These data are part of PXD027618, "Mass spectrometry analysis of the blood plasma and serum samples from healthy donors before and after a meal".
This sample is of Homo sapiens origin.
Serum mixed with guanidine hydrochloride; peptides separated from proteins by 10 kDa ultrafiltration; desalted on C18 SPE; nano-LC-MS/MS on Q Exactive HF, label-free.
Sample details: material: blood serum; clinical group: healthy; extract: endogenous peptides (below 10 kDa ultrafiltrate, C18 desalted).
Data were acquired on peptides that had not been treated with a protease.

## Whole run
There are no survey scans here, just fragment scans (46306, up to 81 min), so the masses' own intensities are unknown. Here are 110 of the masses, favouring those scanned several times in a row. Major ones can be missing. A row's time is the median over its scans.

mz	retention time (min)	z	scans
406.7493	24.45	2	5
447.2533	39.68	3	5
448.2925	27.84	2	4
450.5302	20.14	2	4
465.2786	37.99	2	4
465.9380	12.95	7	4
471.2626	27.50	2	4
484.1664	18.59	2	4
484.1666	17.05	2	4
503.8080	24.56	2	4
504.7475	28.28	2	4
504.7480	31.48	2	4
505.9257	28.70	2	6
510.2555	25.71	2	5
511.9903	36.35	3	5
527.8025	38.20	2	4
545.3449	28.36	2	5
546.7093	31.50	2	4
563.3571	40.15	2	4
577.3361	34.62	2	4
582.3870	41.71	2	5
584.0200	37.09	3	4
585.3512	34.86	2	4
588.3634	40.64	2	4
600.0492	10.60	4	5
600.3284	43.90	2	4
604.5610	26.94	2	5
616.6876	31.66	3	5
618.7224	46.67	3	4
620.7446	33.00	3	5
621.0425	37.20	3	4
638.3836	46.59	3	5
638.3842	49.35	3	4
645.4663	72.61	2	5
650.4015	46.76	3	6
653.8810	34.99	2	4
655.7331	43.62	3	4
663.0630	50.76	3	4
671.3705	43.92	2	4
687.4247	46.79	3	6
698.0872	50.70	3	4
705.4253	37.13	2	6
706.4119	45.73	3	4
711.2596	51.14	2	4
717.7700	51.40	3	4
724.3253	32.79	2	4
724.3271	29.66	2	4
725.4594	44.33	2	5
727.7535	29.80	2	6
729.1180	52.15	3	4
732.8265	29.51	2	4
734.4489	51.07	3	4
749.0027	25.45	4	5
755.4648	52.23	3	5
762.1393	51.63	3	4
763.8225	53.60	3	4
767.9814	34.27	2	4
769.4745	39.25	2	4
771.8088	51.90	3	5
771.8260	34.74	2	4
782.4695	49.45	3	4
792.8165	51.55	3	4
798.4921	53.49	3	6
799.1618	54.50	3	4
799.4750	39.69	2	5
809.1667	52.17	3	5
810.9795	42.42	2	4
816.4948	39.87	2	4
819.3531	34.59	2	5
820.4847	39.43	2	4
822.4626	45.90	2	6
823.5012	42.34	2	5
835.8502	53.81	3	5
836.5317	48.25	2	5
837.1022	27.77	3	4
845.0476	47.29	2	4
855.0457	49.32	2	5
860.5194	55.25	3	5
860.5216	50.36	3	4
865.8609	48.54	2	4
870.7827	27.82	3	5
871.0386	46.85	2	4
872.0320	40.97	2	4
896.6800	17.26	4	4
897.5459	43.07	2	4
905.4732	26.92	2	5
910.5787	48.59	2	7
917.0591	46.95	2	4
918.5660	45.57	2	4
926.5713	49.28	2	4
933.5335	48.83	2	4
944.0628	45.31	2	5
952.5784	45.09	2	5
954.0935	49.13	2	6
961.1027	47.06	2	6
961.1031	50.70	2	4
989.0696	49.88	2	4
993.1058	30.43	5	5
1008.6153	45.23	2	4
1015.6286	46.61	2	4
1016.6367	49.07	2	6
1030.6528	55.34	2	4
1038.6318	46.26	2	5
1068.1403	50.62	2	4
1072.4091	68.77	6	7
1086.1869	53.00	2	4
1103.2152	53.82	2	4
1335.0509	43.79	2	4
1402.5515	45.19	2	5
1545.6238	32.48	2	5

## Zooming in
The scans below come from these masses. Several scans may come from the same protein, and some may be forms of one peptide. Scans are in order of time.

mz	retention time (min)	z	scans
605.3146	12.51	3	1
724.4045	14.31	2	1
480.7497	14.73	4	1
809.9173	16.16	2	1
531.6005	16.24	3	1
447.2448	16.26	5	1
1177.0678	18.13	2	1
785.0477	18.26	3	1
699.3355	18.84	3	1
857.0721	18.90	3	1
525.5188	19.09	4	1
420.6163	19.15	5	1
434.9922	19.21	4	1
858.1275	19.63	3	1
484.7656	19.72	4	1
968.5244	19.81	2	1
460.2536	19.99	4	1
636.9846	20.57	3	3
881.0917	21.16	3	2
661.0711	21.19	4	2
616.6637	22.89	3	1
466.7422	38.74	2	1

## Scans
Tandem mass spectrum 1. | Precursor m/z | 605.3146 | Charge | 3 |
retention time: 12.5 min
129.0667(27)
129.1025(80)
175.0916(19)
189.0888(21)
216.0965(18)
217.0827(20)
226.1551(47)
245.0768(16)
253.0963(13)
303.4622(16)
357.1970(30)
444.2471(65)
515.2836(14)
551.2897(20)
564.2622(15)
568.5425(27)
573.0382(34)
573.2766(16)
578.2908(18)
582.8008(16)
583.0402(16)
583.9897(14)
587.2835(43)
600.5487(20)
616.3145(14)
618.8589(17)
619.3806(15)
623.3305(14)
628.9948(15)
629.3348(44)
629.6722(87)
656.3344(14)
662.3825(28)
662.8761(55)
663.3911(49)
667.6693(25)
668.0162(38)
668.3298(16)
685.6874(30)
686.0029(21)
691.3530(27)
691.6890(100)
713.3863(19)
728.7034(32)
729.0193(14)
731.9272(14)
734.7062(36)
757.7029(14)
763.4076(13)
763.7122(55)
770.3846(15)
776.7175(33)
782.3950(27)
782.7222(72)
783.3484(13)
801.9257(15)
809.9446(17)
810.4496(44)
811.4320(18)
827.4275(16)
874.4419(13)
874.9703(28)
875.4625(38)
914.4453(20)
Putative peptide: KVSKQEEASGGPTAPKAE
Posterior probability: 90%
Not ruled out: -
Interpreted peaks: y7^2+ (357.1970) | y4 (444.2471) | y5 (515.2836) | b11^2+ (551.2897) | y7 (713.3863) | b7-18 (811.4320) | y9 (827.4275) | y10 (914.4453)

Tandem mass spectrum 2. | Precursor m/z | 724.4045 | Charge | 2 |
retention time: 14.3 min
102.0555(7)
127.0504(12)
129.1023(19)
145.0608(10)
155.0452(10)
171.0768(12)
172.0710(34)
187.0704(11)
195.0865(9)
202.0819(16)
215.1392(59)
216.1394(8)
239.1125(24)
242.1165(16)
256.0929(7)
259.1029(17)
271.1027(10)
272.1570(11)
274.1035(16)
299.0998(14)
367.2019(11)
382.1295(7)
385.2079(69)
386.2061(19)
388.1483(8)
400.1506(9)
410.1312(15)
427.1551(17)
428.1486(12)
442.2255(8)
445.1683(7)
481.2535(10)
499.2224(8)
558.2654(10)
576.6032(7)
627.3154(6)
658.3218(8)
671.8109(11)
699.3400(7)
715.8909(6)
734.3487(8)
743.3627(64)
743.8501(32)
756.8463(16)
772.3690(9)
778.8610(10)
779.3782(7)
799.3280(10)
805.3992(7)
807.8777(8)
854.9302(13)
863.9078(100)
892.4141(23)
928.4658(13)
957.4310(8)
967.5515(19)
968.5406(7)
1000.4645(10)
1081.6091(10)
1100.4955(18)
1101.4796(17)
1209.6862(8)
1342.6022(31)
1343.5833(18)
Putative peptide: THKNPALKAQSGPV
Posterior probability: 90%
Not ruled out: -
Interpreted peaks: y2 (215.1392) | y2 isotope (216.1394) | b2 (239.1125) | y3 (272.1570) | b3 (367.2019) | b4 (481.2535) | y6 (558.2654) | parent-17^2+ (715.8909) | y10 (967.5515) | y10 isotope (968.5406) | y11 (1081.6091) | y12 (1209.6862)

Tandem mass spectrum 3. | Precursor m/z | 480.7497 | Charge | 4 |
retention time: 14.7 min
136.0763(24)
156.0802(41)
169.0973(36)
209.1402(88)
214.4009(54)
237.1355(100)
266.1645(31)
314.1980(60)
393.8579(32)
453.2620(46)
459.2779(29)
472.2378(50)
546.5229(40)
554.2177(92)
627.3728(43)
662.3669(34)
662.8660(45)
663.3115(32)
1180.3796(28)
Putative peptide: HVSDDMKTHKNPALKAQ
Posterior probability: 90%
Not ruled out: -
Interpreted peaks: int. PA (169.0973) | a2 (209.1402) | b2 (237.1355) | int. HK (266.1645) | y6^2+ (314.1980) | b10^3+ (393.8579) | y4 (459.2779) | b5 (554.2177) | y6 (627.3728)

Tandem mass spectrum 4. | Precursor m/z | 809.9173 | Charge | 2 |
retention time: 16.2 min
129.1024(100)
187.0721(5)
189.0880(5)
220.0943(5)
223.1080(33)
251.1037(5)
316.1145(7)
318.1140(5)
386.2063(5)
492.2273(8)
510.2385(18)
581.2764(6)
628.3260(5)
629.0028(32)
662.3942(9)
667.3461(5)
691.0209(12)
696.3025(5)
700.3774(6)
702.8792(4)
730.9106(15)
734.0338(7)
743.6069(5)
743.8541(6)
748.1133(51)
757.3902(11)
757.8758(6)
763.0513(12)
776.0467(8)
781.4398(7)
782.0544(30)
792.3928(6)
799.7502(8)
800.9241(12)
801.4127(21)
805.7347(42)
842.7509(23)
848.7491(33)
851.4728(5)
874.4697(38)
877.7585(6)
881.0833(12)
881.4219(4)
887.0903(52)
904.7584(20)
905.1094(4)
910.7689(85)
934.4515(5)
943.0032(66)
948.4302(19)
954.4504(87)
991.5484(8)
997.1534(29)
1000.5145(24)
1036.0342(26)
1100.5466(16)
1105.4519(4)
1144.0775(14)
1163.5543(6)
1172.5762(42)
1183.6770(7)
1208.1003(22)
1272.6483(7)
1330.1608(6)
Putative peptide: AGKELEKAKEVSENS
Posterior probability: 90%
Not ruled out: -
Interpreted peaks: y2 (220.0943) | b4 (386.2063) | b6 (628.3260) | b13^2+ (700.3774) | b14^2+ (757.3902) | y7 (792.3928) | parent-18^2+ (800.9241) | parent-17^2+ (801.4127) | b11 (1183.6770)

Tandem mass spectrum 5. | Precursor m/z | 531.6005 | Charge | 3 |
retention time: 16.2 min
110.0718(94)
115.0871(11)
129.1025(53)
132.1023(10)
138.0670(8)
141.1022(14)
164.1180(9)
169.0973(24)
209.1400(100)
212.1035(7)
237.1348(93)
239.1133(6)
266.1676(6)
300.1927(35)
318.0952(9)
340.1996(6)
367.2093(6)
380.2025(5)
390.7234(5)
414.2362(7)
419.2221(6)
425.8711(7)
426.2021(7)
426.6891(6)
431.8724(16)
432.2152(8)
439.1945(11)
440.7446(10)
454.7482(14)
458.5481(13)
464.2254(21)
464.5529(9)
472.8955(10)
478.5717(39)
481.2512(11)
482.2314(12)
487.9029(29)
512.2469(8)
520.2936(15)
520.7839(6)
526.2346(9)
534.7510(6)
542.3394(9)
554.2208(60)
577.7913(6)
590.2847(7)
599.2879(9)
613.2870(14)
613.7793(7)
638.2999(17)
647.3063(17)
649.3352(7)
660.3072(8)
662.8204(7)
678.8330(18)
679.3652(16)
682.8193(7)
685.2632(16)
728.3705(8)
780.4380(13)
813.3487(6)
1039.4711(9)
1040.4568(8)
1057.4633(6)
Putative peptide: HVSDDMKTHKNPAL
Posterior probability: 99%
Not ruled out: -
Interpreted peaks: imm. H (110.0718) | y1 (132.1023) | int. PA-28 (141.1022) | int. PA (169.0973) | a2 (209.1400) | int. NP (212.1035) | b2 (237.1348) | int. TH (239.1133) | y3 (300.1927) | int. SDD (318.0952) | y6^2+ (340.1996) | int. KTH (367.2093) | int. HKN (380.2025) | y7^2+ (390.7234) | y4 (414.2362) | b4 (439.1945) | int. THKN (481.2512) | y9^2+ (520.2936) | b9^2+ (526.2346) | y5 (542.3394) | b5 (554.2208) | b10^2+ (590.2847) | b11-18^2+ (638.2999) | b11^2+ (647.3063) | y12^2+ (678.8330) | b6 (685.2632) | y13^2+ (728.3705) | y7 (780.4380) | b7 (813.3487)

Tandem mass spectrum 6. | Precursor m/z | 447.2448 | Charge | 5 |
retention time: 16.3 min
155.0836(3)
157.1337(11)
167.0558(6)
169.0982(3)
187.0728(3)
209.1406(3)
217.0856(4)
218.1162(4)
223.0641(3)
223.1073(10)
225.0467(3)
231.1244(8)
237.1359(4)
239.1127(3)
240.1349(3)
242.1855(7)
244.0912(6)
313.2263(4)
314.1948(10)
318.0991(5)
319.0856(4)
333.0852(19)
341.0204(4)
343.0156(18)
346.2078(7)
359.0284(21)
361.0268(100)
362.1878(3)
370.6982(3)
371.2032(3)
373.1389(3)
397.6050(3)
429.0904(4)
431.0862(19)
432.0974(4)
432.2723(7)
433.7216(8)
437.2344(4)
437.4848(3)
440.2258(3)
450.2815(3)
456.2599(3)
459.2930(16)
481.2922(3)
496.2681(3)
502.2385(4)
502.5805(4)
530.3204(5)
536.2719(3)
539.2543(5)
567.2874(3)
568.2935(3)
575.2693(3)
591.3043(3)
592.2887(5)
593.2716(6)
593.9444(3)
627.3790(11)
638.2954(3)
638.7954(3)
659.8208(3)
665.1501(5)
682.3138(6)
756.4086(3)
Putative peptide: ALKHVSDDMKTHKNPALKAQ
Posterior probability: 90%
Not ruled out: -
Interpreted peaks: a2 (157.1337) | y2 (218.1162) | b3 (313.2263) | y6^2+ (314.1948) | y3 (346.2078) | b4-18 (432.2723) | b8^2+ (433.7216) | b4 (450.2815) | y12^3+ (456.2599) | y4 (459.2930) | y5 (530.3204) | b15^3+ (568.2935) | y6 (627.3790)

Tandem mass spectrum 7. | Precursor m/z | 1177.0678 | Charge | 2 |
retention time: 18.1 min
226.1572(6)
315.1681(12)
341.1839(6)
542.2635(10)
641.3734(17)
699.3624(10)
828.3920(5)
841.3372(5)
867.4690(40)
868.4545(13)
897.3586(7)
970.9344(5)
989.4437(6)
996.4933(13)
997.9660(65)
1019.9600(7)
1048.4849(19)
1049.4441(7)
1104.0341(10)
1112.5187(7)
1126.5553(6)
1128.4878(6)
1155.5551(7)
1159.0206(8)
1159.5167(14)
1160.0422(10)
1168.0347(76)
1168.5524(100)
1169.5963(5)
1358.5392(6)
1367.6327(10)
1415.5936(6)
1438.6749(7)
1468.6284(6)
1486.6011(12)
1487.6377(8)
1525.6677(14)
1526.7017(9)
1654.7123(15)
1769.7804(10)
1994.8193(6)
Putative peptide: EKTPKDESANQEEPEARVPAQ
Posterior probability: 99%
Not ruled out: -
Interpreted peaks: y3 (315.1681) | b3-18 (341.1839) | b10-17^2+ (542.2635) | y6 (641.3734) | b6 (699.3624) | b7 (828.3920) | y8 (867.4690) | y18-17^2+ (989.4437) | y9 (996.4933) | y18^2+ (997.9660) | b18^2+ (1019.9600) | y19^2+ (1048.4849) | b20^2+ (1104.0341) | y20^2+ (1112.5187) | parent-18^2+ (1168.0347) | parent-17^2+ (1168.5524) | y12 (1367.6327) | y13 (1438.6749) | b13-18 (1468.6284) | b13 (1486.6011) | y14 (1525.6677) | y15 (1654.7123) | y16 (1769.7804)

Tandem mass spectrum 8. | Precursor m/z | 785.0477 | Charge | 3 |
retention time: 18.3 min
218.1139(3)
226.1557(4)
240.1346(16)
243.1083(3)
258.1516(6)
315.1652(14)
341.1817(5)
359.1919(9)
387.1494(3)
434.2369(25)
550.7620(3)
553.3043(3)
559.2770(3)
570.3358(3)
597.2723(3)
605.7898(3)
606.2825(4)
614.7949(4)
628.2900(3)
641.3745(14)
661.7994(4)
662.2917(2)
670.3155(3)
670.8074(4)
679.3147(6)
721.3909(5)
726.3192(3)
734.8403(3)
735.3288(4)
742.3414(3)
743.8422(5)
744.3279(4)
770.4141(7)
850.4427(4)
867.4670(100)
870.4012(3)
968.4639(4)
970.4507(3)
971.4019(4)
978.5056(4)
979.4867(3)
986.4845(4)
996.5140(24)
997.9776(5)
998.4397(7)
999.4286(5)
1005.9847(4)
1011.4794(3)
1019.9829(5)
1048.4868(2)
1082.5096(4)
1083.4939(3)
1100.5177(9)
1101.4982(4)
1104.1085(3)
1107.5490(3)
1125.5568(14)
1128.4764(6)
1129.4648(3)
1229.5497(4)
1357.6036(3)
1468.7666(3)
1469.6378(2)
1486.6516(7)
Same neutral mass as scan 7, at another charge and at about the same time. Recurring here: that scan's b18^2+, y3, y6, y8, y9, y18^2+ and y19^2+.
Putative peptide: EKTPKDESANQEEPEARVPAQ
Posterior probability: 99%
Not ruled out: -
Interpreted peaks: y2 (218.1139) | int. PK (226.1557) | b2-18 (240.1346) | int. NQ (243.1083) | y3 (315.1652) | b3-18 (341.1817) | b3 (359.1919) | int. QEE (387.1494) | y8^2+ (434.2369) | b10^2+ (550.7620) | y5-17 (553.3043) | y5 (570.3358) | b11-18^2+ (605.7898) | b11-17^2+ (606.2825) | b11^2+ (614.7949) | int. PKDESA (628.2900) | y6 (641.3745) | b12-18^2+ (670.3155) | b12-17^2+ (670.8074) | b12^2+ (679.3147) | b13-18^2+ (734.8403) | b13-17^2+ (735.3288) | b13^2+ (743.8422) | y7 (770.4141) | y8-17 (850.4427) | y8 (867.4670) | b9-18 (968.4639) | b17^2+ (970.4507) | y9-18 (978.5056) | y9-17 (979.4867) | b9 (986.4845) | y9 (996.5140) | y18^2+ (997.9776) | b18-17^2+ (1011.4794) | b18^2+ (1019.9829) | y19^2+ (1048.4868) | b10-18 (1082.5096) | b10-17 (1083.4939) | b10 (1100.5177) | y10-18 (1107.5490) | y10 (1125.5568) | b12 (1357.6036) | b13-17 (1469.6378) | b13 (1486.6516)

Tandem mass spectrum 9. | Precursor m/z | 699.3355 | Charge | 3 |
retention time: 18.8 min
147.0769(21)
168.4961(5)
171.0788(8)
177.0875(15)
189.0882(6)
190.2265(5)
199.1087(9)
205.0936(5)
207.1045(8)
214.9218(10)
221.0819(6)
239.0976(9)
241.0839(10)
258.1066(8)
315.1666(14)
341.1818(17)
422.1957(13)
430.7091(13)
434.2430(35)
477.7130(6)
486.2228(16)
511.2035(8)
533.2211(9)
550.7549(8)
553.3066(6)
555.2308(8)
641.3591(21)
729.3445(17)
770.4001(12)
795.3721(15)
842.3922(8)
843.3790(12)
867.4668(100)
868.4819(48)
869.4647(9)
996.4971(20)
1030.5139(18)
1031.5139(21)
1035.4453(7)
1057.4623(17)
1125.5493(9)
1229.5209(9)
Compared with scan 7, this peptide measures about 257.14 Da lighter. The peaks in common include scan 7's y3, y6, y8 and y9.
Putative peptide: TPKDESANQEEPEARVPAQ
Posterior probability: 99%
Not ruled out: -
Interpreted peaks: y1 (147.0769) | b2 (199.1087) | int. QE (258.1066) | y3 (315.1666) | int. PKD (341.1818) | b8^2+ (422.1957) | y8^2+ (434.2430) | b9-17^2+ (477.7130) | b9^2+ (486.2228) | b10^2+ (550.7549) | y5-17 (553.3066) | y6 (641.3591) | b7 (729.3445) | y7 (770.4001) | b8 (843.3790) | y8 (867.4668) | y8 isotope (868.4819) | y9 (996.4971) | y10 (1125.5493) | b11 (1229.5209)

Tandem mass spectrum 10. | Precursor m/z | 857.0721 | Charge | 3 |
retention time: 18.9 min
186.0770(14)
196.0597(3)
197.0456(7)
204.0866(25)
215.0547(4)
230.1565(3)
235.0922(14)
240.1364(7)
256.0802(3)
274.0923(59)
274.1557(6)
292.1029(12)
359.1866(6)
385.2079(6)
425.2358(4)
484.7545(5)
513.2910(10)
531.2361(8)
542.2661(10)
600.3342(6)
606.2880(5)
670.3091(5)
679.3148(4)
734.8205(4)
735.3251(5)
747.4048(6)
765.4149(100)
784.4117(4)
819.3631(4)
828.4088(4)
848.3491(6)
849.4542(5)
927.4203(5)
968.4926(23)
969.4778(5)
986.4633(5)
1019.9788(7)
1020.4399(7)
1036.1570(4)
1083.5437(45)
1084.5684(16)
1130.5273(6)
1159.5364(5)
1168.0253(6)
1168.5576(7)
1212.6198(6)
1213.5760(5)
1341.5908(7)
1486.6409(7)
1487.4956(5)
Compared with scan 8, the neutral mass is about 216.07 Da heavier. Recurring here: that scan's b3, b9, b12^2+, b13 and b18^2+. Moved by the same mass, divided by the ion's charge: that scan's y3 to 531.2361 (y5 here), y8 to 1083.5437 (y10 here), y8^2+ to 542.2661 (y10^2+ here).
Putative peptide: EKTPKDESANQEEPEARVPAQSE
Posterior probability: 90%
Not ruled out: -
Interpreted peaks: a2 (230.1565) | y2 (235.0922) | b2-18 (240.1364) | b3 (359.1866) | y7-17^2+ (385.2079) | b9-18^2+ (484.7545) | y5 (531.2361) | y10^2+ (542.2661) | b11-17^2+ (606.2880) | b12-18^2+ (670.3091) | b12^2+ (679.3148) | b13-18^2+ (734.8205) | y13^2+ (735.3251) | y15-17^2+ (819.3631) | b7 (828.4088) | b15-17^2+ (848.3491) | y17-17^2+ (927.4203) | b9-18 (968.4926) | b9-17 (969.4778) | b9 (986.4633) | b18^2+ (1019.9788) | y10 (1083.5437) | b21-17^2+ (1159.5364) | b21^2+ (1168.0253) | y11 (1212.6198) | y12 (1341.5908) | b13 (1486.6409)

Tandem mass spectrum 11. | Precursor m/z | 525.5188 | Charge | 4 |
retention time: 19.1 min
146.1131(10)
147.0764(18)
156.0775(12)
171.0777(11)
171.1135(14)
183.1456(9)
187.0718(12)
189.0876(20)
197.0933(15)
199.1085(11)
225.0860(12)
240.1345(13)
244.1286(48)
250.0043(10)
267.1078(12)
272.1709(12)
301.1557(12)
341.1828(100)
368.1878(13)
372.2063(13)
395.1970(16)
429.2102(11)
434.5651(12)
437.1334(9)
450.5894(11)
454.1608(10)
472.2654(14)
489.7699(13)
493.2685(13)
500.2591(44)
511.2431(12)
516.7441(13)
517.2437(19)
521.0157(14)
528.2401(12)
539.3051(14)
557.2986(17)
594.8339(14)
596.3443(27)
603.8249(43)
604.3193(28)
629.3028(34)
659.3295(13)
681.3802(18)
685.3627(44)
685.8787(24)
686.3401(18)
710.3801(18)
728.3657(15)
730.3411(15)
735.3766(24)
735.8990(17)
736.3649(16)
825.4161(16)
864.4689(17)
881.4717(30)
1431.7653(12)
Putative peptide: TRNQETYETLKHEKPPQ
Posterior probability: 99%
Not ruled out: -
Interpreted peaks: y1 (147.0764) | y2 (244.1286) | int. HE (267.1078) | y3 (341.1828) | y6^2+ (368.1878) | b3 (372.2063) | int. KHE (395.1970) | a4 (472.2654) | b4 (500.2591) | parent-18^4+ (521.0157) | y9^2+ (539.3051) | y10-18^2+ (594.8339) | y10^2+ (603.8249) | y10^2+ isotope (604.3193) | b5 (629.3028) | y11^2+ (685.3627) | b6 (730.3411) | y6 (735.3766) | y12^2+ (735.8990)

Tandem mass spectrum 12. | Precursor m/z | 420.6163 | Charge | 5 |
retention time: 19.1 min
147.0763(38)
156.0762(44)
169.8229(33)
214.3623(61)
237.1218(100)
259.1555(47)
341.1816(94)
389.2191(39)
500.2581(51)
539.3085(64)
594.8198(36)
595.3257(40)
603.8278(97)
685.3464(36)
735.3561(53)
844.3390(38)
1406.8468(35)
Same neutral mass as scan 11, at another charge and at about the same time. Recurring here: scan 11's b4, y1, y3, y9^2+ and y10^2+.
Putative peptide: TRNQETYETLKHEKPPQ
Posterior probability: 90%
Not ruled out: -
Interpreted peaks: y1 (147.0763) | y3 (341.1816) | b4 (500.2581) | y9^2+ (539.3085) | y10-18^2+ (594.8198) | y10-18^2+ isotope (595.3257) | y10^2+ (603.8278)

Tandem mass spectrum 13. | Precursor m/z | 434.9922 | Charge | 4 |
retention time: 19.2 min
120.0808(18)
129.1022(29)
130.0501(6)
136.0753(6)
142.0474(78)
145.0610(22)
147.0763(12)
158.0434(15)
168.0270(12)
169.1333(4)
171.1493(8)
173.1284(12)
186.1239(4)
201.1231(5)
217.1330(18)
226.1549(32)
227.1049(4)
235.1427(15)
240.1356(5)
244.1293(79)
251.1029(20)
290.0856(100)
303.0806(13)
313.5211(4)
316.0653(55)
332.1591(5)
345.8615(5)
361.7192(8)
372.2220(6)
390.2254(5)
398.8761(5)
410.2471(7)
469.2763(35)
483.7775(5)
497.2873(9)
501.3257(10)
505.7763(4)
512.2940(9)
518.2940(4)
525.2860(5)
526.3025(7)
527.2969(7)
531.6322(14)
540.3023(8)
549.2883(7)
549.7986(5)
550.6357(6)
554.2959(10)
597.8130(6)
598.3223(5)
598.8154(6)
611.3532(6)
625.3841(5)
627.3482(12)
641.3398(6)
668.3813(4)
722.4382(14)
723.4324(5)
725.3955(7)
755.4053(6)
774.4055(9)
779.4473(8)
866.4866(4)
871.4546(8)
Putative peptide: SGPVRSGPKPFSAPKPQ
Posterior probability: 99%
Not ruled out: -
Interpreted peaks: imm. F (120.0808) | y1-17 (130.0501) | b2 (145.0610) | y1 (147.0763) | y2-17 (227.1049) | y4^2+ (235.1427) | b5-18^2+ (240.1356) | y2 (244.1293) | int. PFS (332.1591) | y3 (372.2220) | int. GPVR (410.2471) | y4 (469.2763) | b5 (497.2873) | y15^3+ (531.6322) | y5 (540.3023) | y16^3+ (550.6357) | y6 (627.3482) | b7 (641.3398) | y7 (774.4055) | b9 (866.4866) | y8 (871.4546)

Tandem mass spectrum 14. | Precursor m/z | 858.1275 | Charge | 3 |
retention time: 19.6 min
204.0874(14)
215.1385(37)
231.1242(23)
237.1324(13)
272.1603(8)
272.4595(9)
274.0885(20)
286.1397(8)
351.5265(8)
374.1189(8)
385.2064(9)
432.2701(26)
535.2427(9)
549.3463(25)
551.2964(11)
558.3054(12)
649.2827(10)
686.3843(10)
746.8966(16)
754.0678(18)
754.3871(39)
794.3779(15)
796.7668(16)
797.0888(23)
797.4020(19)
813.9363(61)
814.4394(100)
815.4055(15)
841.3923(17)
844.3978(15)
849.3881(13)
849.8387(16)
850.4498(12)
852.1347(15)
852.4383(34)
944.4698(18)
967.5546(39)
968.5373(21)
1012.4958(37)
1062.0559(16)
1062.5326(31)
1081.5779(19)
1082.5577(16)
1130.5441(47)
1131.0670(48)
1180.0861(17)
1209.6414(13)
Relative to scan 2, the neutral mass is about 1124.57 Da heavier. Shared peaks include scan 2's y2, y3 and y10.
Putative peptide: ALKHVSDDMKTHKNPALKAQSGPV
Posterior probability: 90%
Not ruled out: -
Interpreted peaks: y2 (215.1385) | y3 (272.1603) | b4-18 (432.2701) | b5 (549.3463) | y6 (558.3054) | y7 (686.3843) | b14-18^2+ (794.3779) | b8-17 (849.3881) | parent-18^3+ (852.1347) | parent-17^3+ (852.4383) | y10 (967.5546) | y19^2+ (1012.4958) | y20^2+ (1062.0559) | y11 (1081.5779) | y21^2+ (1130.5441) | b11-17 (1209.6414)

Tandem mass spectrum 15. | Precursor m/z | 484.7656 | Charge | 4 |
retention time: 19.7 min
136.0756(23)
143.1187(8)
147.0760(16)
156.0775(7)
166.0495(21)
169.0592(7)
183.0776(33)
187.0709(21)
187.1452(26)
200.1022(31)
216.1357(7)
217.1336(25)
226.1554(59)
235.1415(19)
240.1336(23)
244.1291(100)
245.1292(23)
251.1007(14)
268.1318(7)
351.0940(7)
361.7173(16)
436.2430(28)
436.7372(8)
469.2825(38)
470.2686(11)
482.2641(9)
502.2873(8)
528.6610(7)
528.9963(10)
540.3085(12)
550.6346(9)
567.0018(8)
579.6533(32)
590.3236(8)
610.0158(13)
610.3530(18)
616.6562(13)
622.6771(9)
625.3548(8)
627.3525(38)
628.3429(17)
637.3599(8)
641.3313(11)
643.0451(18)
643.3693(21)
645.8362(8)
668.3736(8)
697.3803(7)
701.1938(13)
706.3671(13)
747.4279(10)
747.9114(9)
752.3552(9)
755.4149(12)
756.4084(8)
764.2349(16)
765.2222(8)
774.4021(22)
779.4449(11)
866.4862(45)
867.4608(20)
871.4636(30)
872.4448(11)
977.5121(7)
Against scan 13, this peptide measures about 199.09 Da heavier. The peaks in common include scan 13's y2, y4, y4^2+, y5, y6, y7, y8 and y16^3+.
Putative peptide: AQSGPVRSGPKPFSAPKPQ
Posterior probability: 99%
Not ruled out: -
Interpreted peaks: y1 (147.0760) | b2-17 (183.0776) | b2 (200.1022) | y4^2+ (235.1415) | y2 (244.1291) | y2 isotope (245.1292) | y8^2+ (436.2430) | y8^2+ isotope (436.7372) | y4 (469.2825) | int. PKPF (470.2686) | y5 (540.3085) | y16^3+ (550.6346) | y17^3+ (579.6533) | y6 (627.3525) | int. PKPFSA (628.3429) | y7-18 (756.4084) | y7 (774.4021) | y8 (871.4636)

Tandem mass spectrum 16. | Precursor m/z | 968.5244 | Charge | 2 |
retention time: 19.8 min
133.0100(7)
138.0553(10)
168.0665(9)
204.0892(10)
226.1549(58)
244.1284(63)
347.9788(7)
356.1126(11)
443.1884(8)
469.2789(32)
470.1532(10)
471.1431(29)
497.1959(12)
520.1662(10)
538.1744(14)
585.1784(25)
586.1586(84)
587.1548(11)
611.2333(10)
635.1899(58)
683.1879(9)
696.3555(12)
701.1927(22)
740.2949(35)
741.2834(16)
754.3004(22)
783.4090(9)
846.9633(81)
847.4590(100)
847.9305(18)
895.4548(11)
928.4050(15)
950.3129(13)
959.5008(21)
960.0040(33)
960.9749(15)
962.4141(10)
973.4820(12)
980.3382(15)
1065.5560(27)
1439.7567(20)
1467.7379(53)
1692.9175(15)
Putative peptide: AQSGPVRSGPKPFSAPKPQ
Posterior probability: 90%
Not ruled out: -
Interpreted peaks: y2 (244.1284) | y4 (469.2789) | b7 (696.3555) | b8 (783.4090) | b17^2+ (846.9633) | b17^2+ isotope (847.4590) | b18^2+ (895.4548) | parent-18^2+ (959.5008) | parent-17^2+ (960.0040) | b11 (1065.5560) | a15 (1439.7567) | b15 (1467.7379) | b17 (1692.9175)

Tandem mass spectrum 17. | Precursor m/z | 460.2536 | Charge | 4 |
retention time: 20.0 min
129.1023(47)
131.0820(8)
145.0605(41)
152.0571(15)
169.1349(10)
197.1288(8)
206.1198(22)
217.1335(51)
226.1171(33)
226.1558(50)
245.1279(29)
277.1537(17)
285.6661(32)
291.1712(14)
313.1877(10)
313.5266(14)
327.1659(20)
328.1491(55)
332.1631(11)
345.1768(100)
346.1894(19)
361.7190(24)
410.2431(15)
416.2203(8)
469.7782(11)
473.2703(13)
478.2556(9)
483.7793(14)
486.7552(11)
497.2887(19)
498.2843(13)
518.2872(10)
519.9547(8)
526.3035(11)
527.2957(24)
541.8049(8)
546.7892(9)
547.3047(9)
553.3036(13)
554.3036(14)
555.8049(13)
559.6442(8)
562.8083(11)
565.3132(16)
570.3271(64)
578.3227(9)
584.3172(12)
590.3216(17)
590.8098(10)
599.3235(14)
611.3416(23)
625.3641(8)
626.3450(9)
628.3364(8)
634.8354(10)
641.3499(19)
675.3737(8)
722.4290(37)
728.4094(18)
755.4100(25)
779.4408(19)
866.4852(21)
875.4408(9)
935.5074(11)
Relative to scan 13, the neutral mass is about 101.05 Da heavier. The peaks in common include scan 13's b2, b5, b7 and b9. Shifted by that mass, divided by the ion's charge: that scan's y2 to 345.1768 (y3 here), y3 to 473.2703 (y4 here), y4 to 570.3271 (y5 here), y4^2+ to 285.6661 (y5^2+ here), y6 to 728.4094 (y7 here).
Putative peptide: SGPVRSGPKPFSAPKPQT
Posterior probability: 99%
Not ruled out: -
Interpreted peaks: b2 (145.0605) | int. PV-28 (169.1349) | int. PV (197.1288) | int. PF-28 (217.1335) | int. PQ (226.1171) | int. PK (226.1558) | int. PF (245.1279) | y5-17^2+ (277.1537) | y5^2+ (285.6661) | y3-18 (327.1659) | y3-17 (328.1491) | int. PFS (332.1631) | y3 (345.1768) | y4 (473.2703) | y9-17^2+ (478.2556) | y9^2+ (486.7552) | b5 (497.2887) | b5 isotope (498.2843) | y10-18^2+ (541.8049) | b11-18^2+ (546.7892) | b11-17^2+ (547.3047) | y5-17 (553.3036) | b11^2+ (555.8049) | y16^3+ (565.3132) | y5 (570.3271) | b6 (584.3172) | b12-18^2+ (590.3216) | b12-17^2+ (590.8098) | b12^2+ (599.3235) | int. PKPFSA (628.3364) | b13^2+ (634.8354) | b7 (641.3499) | y7 (728.4094) | b9 (866.4852) | y8 (875.4408)

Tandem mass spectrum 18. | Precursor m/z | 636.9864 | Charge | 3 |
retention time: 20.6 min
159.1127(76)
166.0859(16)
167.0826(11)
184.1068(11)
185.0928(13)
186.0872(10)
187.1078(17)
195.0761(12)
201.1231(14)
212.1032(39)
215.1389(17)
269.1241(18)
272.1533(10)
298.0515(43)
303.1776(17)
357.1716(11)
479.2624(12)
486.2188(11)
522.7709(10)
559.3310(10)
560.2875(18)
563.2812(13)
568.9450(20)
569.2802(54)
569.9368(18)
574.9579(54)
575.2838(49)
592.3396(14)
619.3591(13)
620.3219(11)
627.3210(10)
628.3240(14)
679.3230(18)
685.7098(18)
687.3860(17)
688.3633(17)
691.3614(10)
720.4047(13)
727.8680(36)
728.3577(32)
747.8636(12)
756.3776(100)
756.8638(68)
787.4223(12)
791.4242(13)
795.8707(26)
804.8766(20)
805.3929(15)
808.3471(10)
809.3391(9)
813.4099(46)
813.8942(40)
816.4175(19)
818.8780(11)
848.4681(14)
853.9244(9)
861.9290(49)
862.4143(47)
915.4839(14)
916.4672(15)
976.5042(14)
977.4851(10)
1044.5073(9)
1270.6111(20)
Putative peptide: SVPNGPSPEEVEQQKRQ
Posterior probability: 99%
Not ruled out: -
Interpreted peaks: a2 (159.1127) | b2 (187.1078) | int. PNG (269.1241) | y2 (303.1776) | int. VEQ (357.1716) | int. EVEQ (486.2188) | y8^2+ (522.7709) | y4 (559.3310) | y15^3+ (574.9579) | y15^3+ isotope (575.2838) | y10-17^2+ (627.3210) | y11^2+ (679.3230) | y5 (687.3860) | y12^2+ (727.8680) | y12^2+ isotope (728.3577) | y13-17^2+ (747.8636) | y13^2+ (756.3776) | y14-17^2+ (804.8766) | y14^2+ (813.4099) | y6 (816.4175) | y15^2+ (861.9290) | y7 (915.4839) | y8 (1044.5073) | y10 (1270.6111)

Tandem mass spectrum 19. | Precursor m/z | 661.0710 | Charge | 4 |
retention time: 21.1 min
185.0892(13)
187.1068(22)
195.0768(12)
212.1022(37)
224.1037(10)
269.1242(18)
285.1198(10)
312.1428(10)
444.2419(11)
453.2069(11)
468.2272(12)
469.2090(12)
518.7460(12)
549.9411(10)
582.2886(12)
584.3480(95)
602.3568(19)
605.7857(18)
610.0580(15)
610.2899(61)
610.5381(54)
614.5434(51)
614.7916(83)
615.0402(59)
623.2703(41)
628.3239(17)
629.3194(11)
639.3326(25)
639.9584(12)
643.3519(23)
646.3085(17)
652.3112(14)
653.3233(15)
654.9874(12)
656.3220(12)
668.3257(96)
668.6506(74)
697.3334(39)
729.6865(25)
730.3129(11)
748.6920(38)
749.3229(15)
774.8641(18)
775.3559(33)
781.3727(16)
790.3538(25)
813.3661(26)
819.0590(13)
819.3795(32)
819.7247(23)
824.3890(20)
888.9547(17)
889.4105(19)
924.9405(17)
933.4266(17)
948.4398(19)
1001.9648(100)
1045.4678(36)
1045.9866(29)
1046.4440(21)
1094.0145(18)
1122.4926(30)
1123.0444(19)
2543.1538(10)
Relative to scan 18, the neutral mass is about 732.32 Da heavier. Recurring here: scan 18's b2. Shifted by that mass, divided by the ion's charge: that scan's y11^2+ to 1045.4678 (y18^2+ here), y12^2+ to 1094.0145 (y19^2+ here), y15^3+ to 819.0590 (y22^3+ here).
Putative peptide: SVPNGPSPEEVEQQKRQQPGPSEH
Posterior probability: 99%
Not ruled out: -
Interpreted peaks: b2 (187.1068) | int. PNG (269.1242) | y2 (285.1198) | y6^2+ (312.1428) | int. PNGPS (453.2069) | y4 (469.2090) | y14^3+ (549.9411) | y10^2+ (582.2886) | y22^4+ (614.5434) | y22^4+ isotope (614.7916) | y22^4+ 2nd isotope (615.0402) | y6 (623.2703) | b7 (639.3326) | y11^2+ (646.3085) | y17^3+ (668.3257) | y17^3+ isotope (668.6506) | y18^3+ (697.3334) | y19^3+ (729.6865) | y20^3+ (748.6920) | y13^2+ (774.8641) | y13^2+ isotope (775.3559) | y22^3+ (819.0590) | y22^3+ isotope (819.3795) | y22^3+ 2nd isotope (819.7247) | y14^2+ (824.3890) | y15^2+ (888.9547) | y17^2+ (1001.9648) | y18^2+ (1045.4678) | y18^2+ isotope (1045.9866) | y19^2+ (1094.0145) | y20^2+ (1122.4926)

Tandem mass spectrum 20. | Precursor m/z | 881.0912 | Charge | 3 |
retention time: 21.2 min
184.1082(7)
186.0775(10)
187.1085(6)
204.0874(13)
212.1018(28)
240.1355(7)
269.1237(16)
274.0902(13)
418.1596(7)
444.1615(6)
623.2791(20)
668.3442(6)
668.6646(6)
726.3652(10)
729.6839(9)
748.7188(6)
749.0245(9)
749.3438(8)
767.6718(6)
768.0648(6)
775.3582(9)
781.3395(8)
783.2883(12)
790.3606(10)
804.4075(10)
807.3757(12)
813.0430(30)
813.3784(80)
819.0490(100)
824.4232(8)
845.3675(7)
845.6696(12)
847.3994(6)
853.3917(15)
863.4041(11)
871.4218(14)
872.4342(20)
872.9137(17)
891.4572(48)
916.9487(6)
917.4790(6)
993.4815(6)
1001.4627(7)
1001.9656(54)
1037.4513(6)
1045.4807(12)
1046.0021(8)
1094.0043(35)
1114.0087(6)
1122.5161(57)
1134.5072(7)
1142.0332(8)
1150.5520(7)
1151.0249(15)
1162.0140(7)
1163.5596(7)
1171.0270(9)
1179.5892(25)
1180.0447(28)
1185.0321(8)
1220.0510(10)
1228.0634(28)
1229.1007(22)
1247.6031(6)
The same neutral mass as scan 19, in a different charge state and at about the same time. The peaks in common include that scan's b2, y6, y17^2+, y18^2+, y19^2+, y20^2+ and y22^3+.
Putative peptide: SVPNGPSPEEVEQQKRQQPGPSEH
Posterior probability: 90%
Not ruled out: -
Interpreted peaks: b2 (187.1085) | int. PNG (269.1237) | y6 (623.2791) | y22^3+ (819.0490) | y14^2+ (824.4232) | b9-18 (847.3994) | b16-18^2+ (872.9137) | y17-17^2+ (993.4815) | b18-17^2+ (1001.4627) | y17^2+ (1001.9656) | y18^2+ (1045.4807) | y19^2+ (1094.0043) | y20-17^2+ (1114.0087) | y20^2+ (1122.5161) | y10 (1163.5596) | y21-17^2+ (1171.0270) | y22^2+ (1228.0634)

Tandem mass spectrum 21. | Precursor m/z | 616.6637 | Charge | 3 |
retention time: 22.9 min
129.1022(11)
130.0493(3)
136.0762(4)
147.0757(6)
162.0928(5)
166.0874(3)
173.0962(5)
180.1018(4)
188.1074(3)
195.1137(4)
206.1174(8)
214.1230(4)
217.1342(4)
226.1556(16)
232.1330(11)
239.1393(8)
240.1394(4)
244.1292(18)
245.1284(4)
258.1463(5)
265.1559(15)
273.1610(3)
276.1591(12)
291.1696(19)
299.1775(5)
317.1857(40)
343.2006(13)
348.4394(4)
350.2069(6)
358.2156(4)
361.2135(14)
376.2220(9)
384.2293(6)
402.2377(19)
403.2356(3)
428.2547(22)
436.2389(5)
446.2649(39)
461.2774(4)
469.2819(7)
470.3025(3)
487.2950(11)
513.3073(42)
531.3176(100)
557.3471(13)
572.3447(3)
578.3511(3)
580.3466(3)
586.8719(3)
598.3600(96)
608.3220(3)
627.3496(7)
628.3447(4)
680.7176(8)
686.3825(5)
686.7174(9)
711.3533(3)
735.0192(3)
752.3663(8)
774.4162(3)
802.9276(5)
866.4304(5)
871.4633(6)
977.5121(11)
Relative to scan 15, the neutral mass is about 88.06 Da lighter. Shared peaks include that scan's y1, y2, y4, y6, y7, y8 and y8^2+.
Putative peptide: [Gln->pyro-Glu]-QSGPVRSGPKPFSAPKPQ
Posterior probability: 90%
Not ruled out: -
Interpreted peaks: y1-17 (130.0493) | y1 (147.0757) | y2 (244.1292) | y2 isotope (245.1284) | y8^2+ (436.2389) | y4 (469.2819) | b6 (608.3220) | y6 (627.3496) | y6 isotope (628.3447) | b8 (752.3663) | y7 (774.4162) | b16^2+ (802.9276) | y8 (871.4633) | b10 (977.5121)

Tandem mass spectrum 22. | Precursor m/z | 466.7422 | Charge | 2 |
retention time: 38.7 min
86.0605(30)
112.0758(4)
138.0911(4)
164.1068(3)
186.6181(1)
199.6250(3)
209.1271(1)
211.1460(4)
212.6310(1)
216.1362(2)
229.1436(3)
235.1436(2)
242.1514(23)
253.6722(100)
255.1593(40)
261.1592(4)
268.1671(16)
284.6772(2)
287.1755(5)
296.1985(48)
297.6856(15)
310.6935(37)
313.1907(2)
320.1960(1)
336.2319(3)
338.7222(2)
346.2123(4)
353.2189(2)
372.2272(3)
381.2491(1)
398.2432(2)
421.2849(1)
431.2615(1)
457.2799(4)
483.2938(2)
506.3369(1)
Putative peptide: no peptide assigned

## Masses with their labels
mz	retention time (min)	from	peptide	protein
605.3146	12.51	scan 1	KVSKQEEASGGPTAPKAE	VASP
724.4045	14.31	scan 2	THKNPALKAQSGPV	CAP1
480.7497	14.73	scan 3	HVSDDMKTHKNPALKAQ	CAP1
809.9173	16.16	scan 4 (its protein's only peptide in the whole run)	AGKELEKAKEVSENS	CASS4 (rests on one peptide)
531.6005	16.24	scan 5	HVSDDMKTHKNPAL	CAP1
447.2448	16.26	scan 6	ALKHVSDDMKTHKNPALKAQ	CAP1
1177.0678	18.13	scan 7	EKTPKDESANQEEPEARVPAQ	VASP
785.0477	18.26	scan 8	EKTPKDESANQEEPEARVPAQ	VASP
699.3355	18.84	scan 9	TPKDESANQEEPEARVPAQ	VASP
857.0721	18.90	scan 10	EKTPKDESANQEEPEARVPAQSE	VASP
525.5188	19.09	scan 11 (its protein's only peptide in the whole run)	TRNQETYETLKHEKPPQ	FCER1G (rests on one peptide)
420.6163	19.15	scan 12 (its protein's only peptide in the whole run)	TRNQETYETLKHEKPPQ	FCER1G (rests on one peptide)
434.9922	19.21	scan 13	SGPVRSGPKPFSAPKPQ	CAP1
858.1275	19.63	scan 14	ALKHVSDDMKTHKNPALKAQSGPV	CAP1
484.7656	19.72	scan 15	AQSGPVRSGPKPFSAPKPQ	CAP1
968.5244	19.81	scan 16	AQSGPVRSGPKPFSAPKPQ	CAP1
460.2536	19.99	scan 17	SGPVRSGPKPFSAPKPQT	CAP1
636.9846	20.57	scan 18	SVPNGPSPEEVEQQKRQ	VASP
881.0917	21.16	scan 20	SVPNGPSPEEVEQQKRQQPGPSEH	VASP
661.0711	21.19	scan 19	SVPNGPSPEEVEQQKRQQPGPSEH	VASP
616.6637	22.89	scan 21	[Gln->pyro-Glu]-QSGPVRSGPKPFSAPKPQ	CAP1
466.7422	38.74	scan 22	unknown	-

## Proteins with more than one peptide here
- Scans 1, 7, 8, 9, 10, 18, 19 and 20: 6 peptides of Vasodilator-stimulated phosphoprotein (VASP, P50552). These scans cover residues 128-151, 237-254 and 282-304 of its 380 residues.
- Scans 2, 3, 5, 6, 13, 14, 15, 16, 17 and 21: 9 peptides of Adenylyl cyclase-associated protein 1 (CAP1, Q01518). These scans cover residues 270-307 of its 475 residues.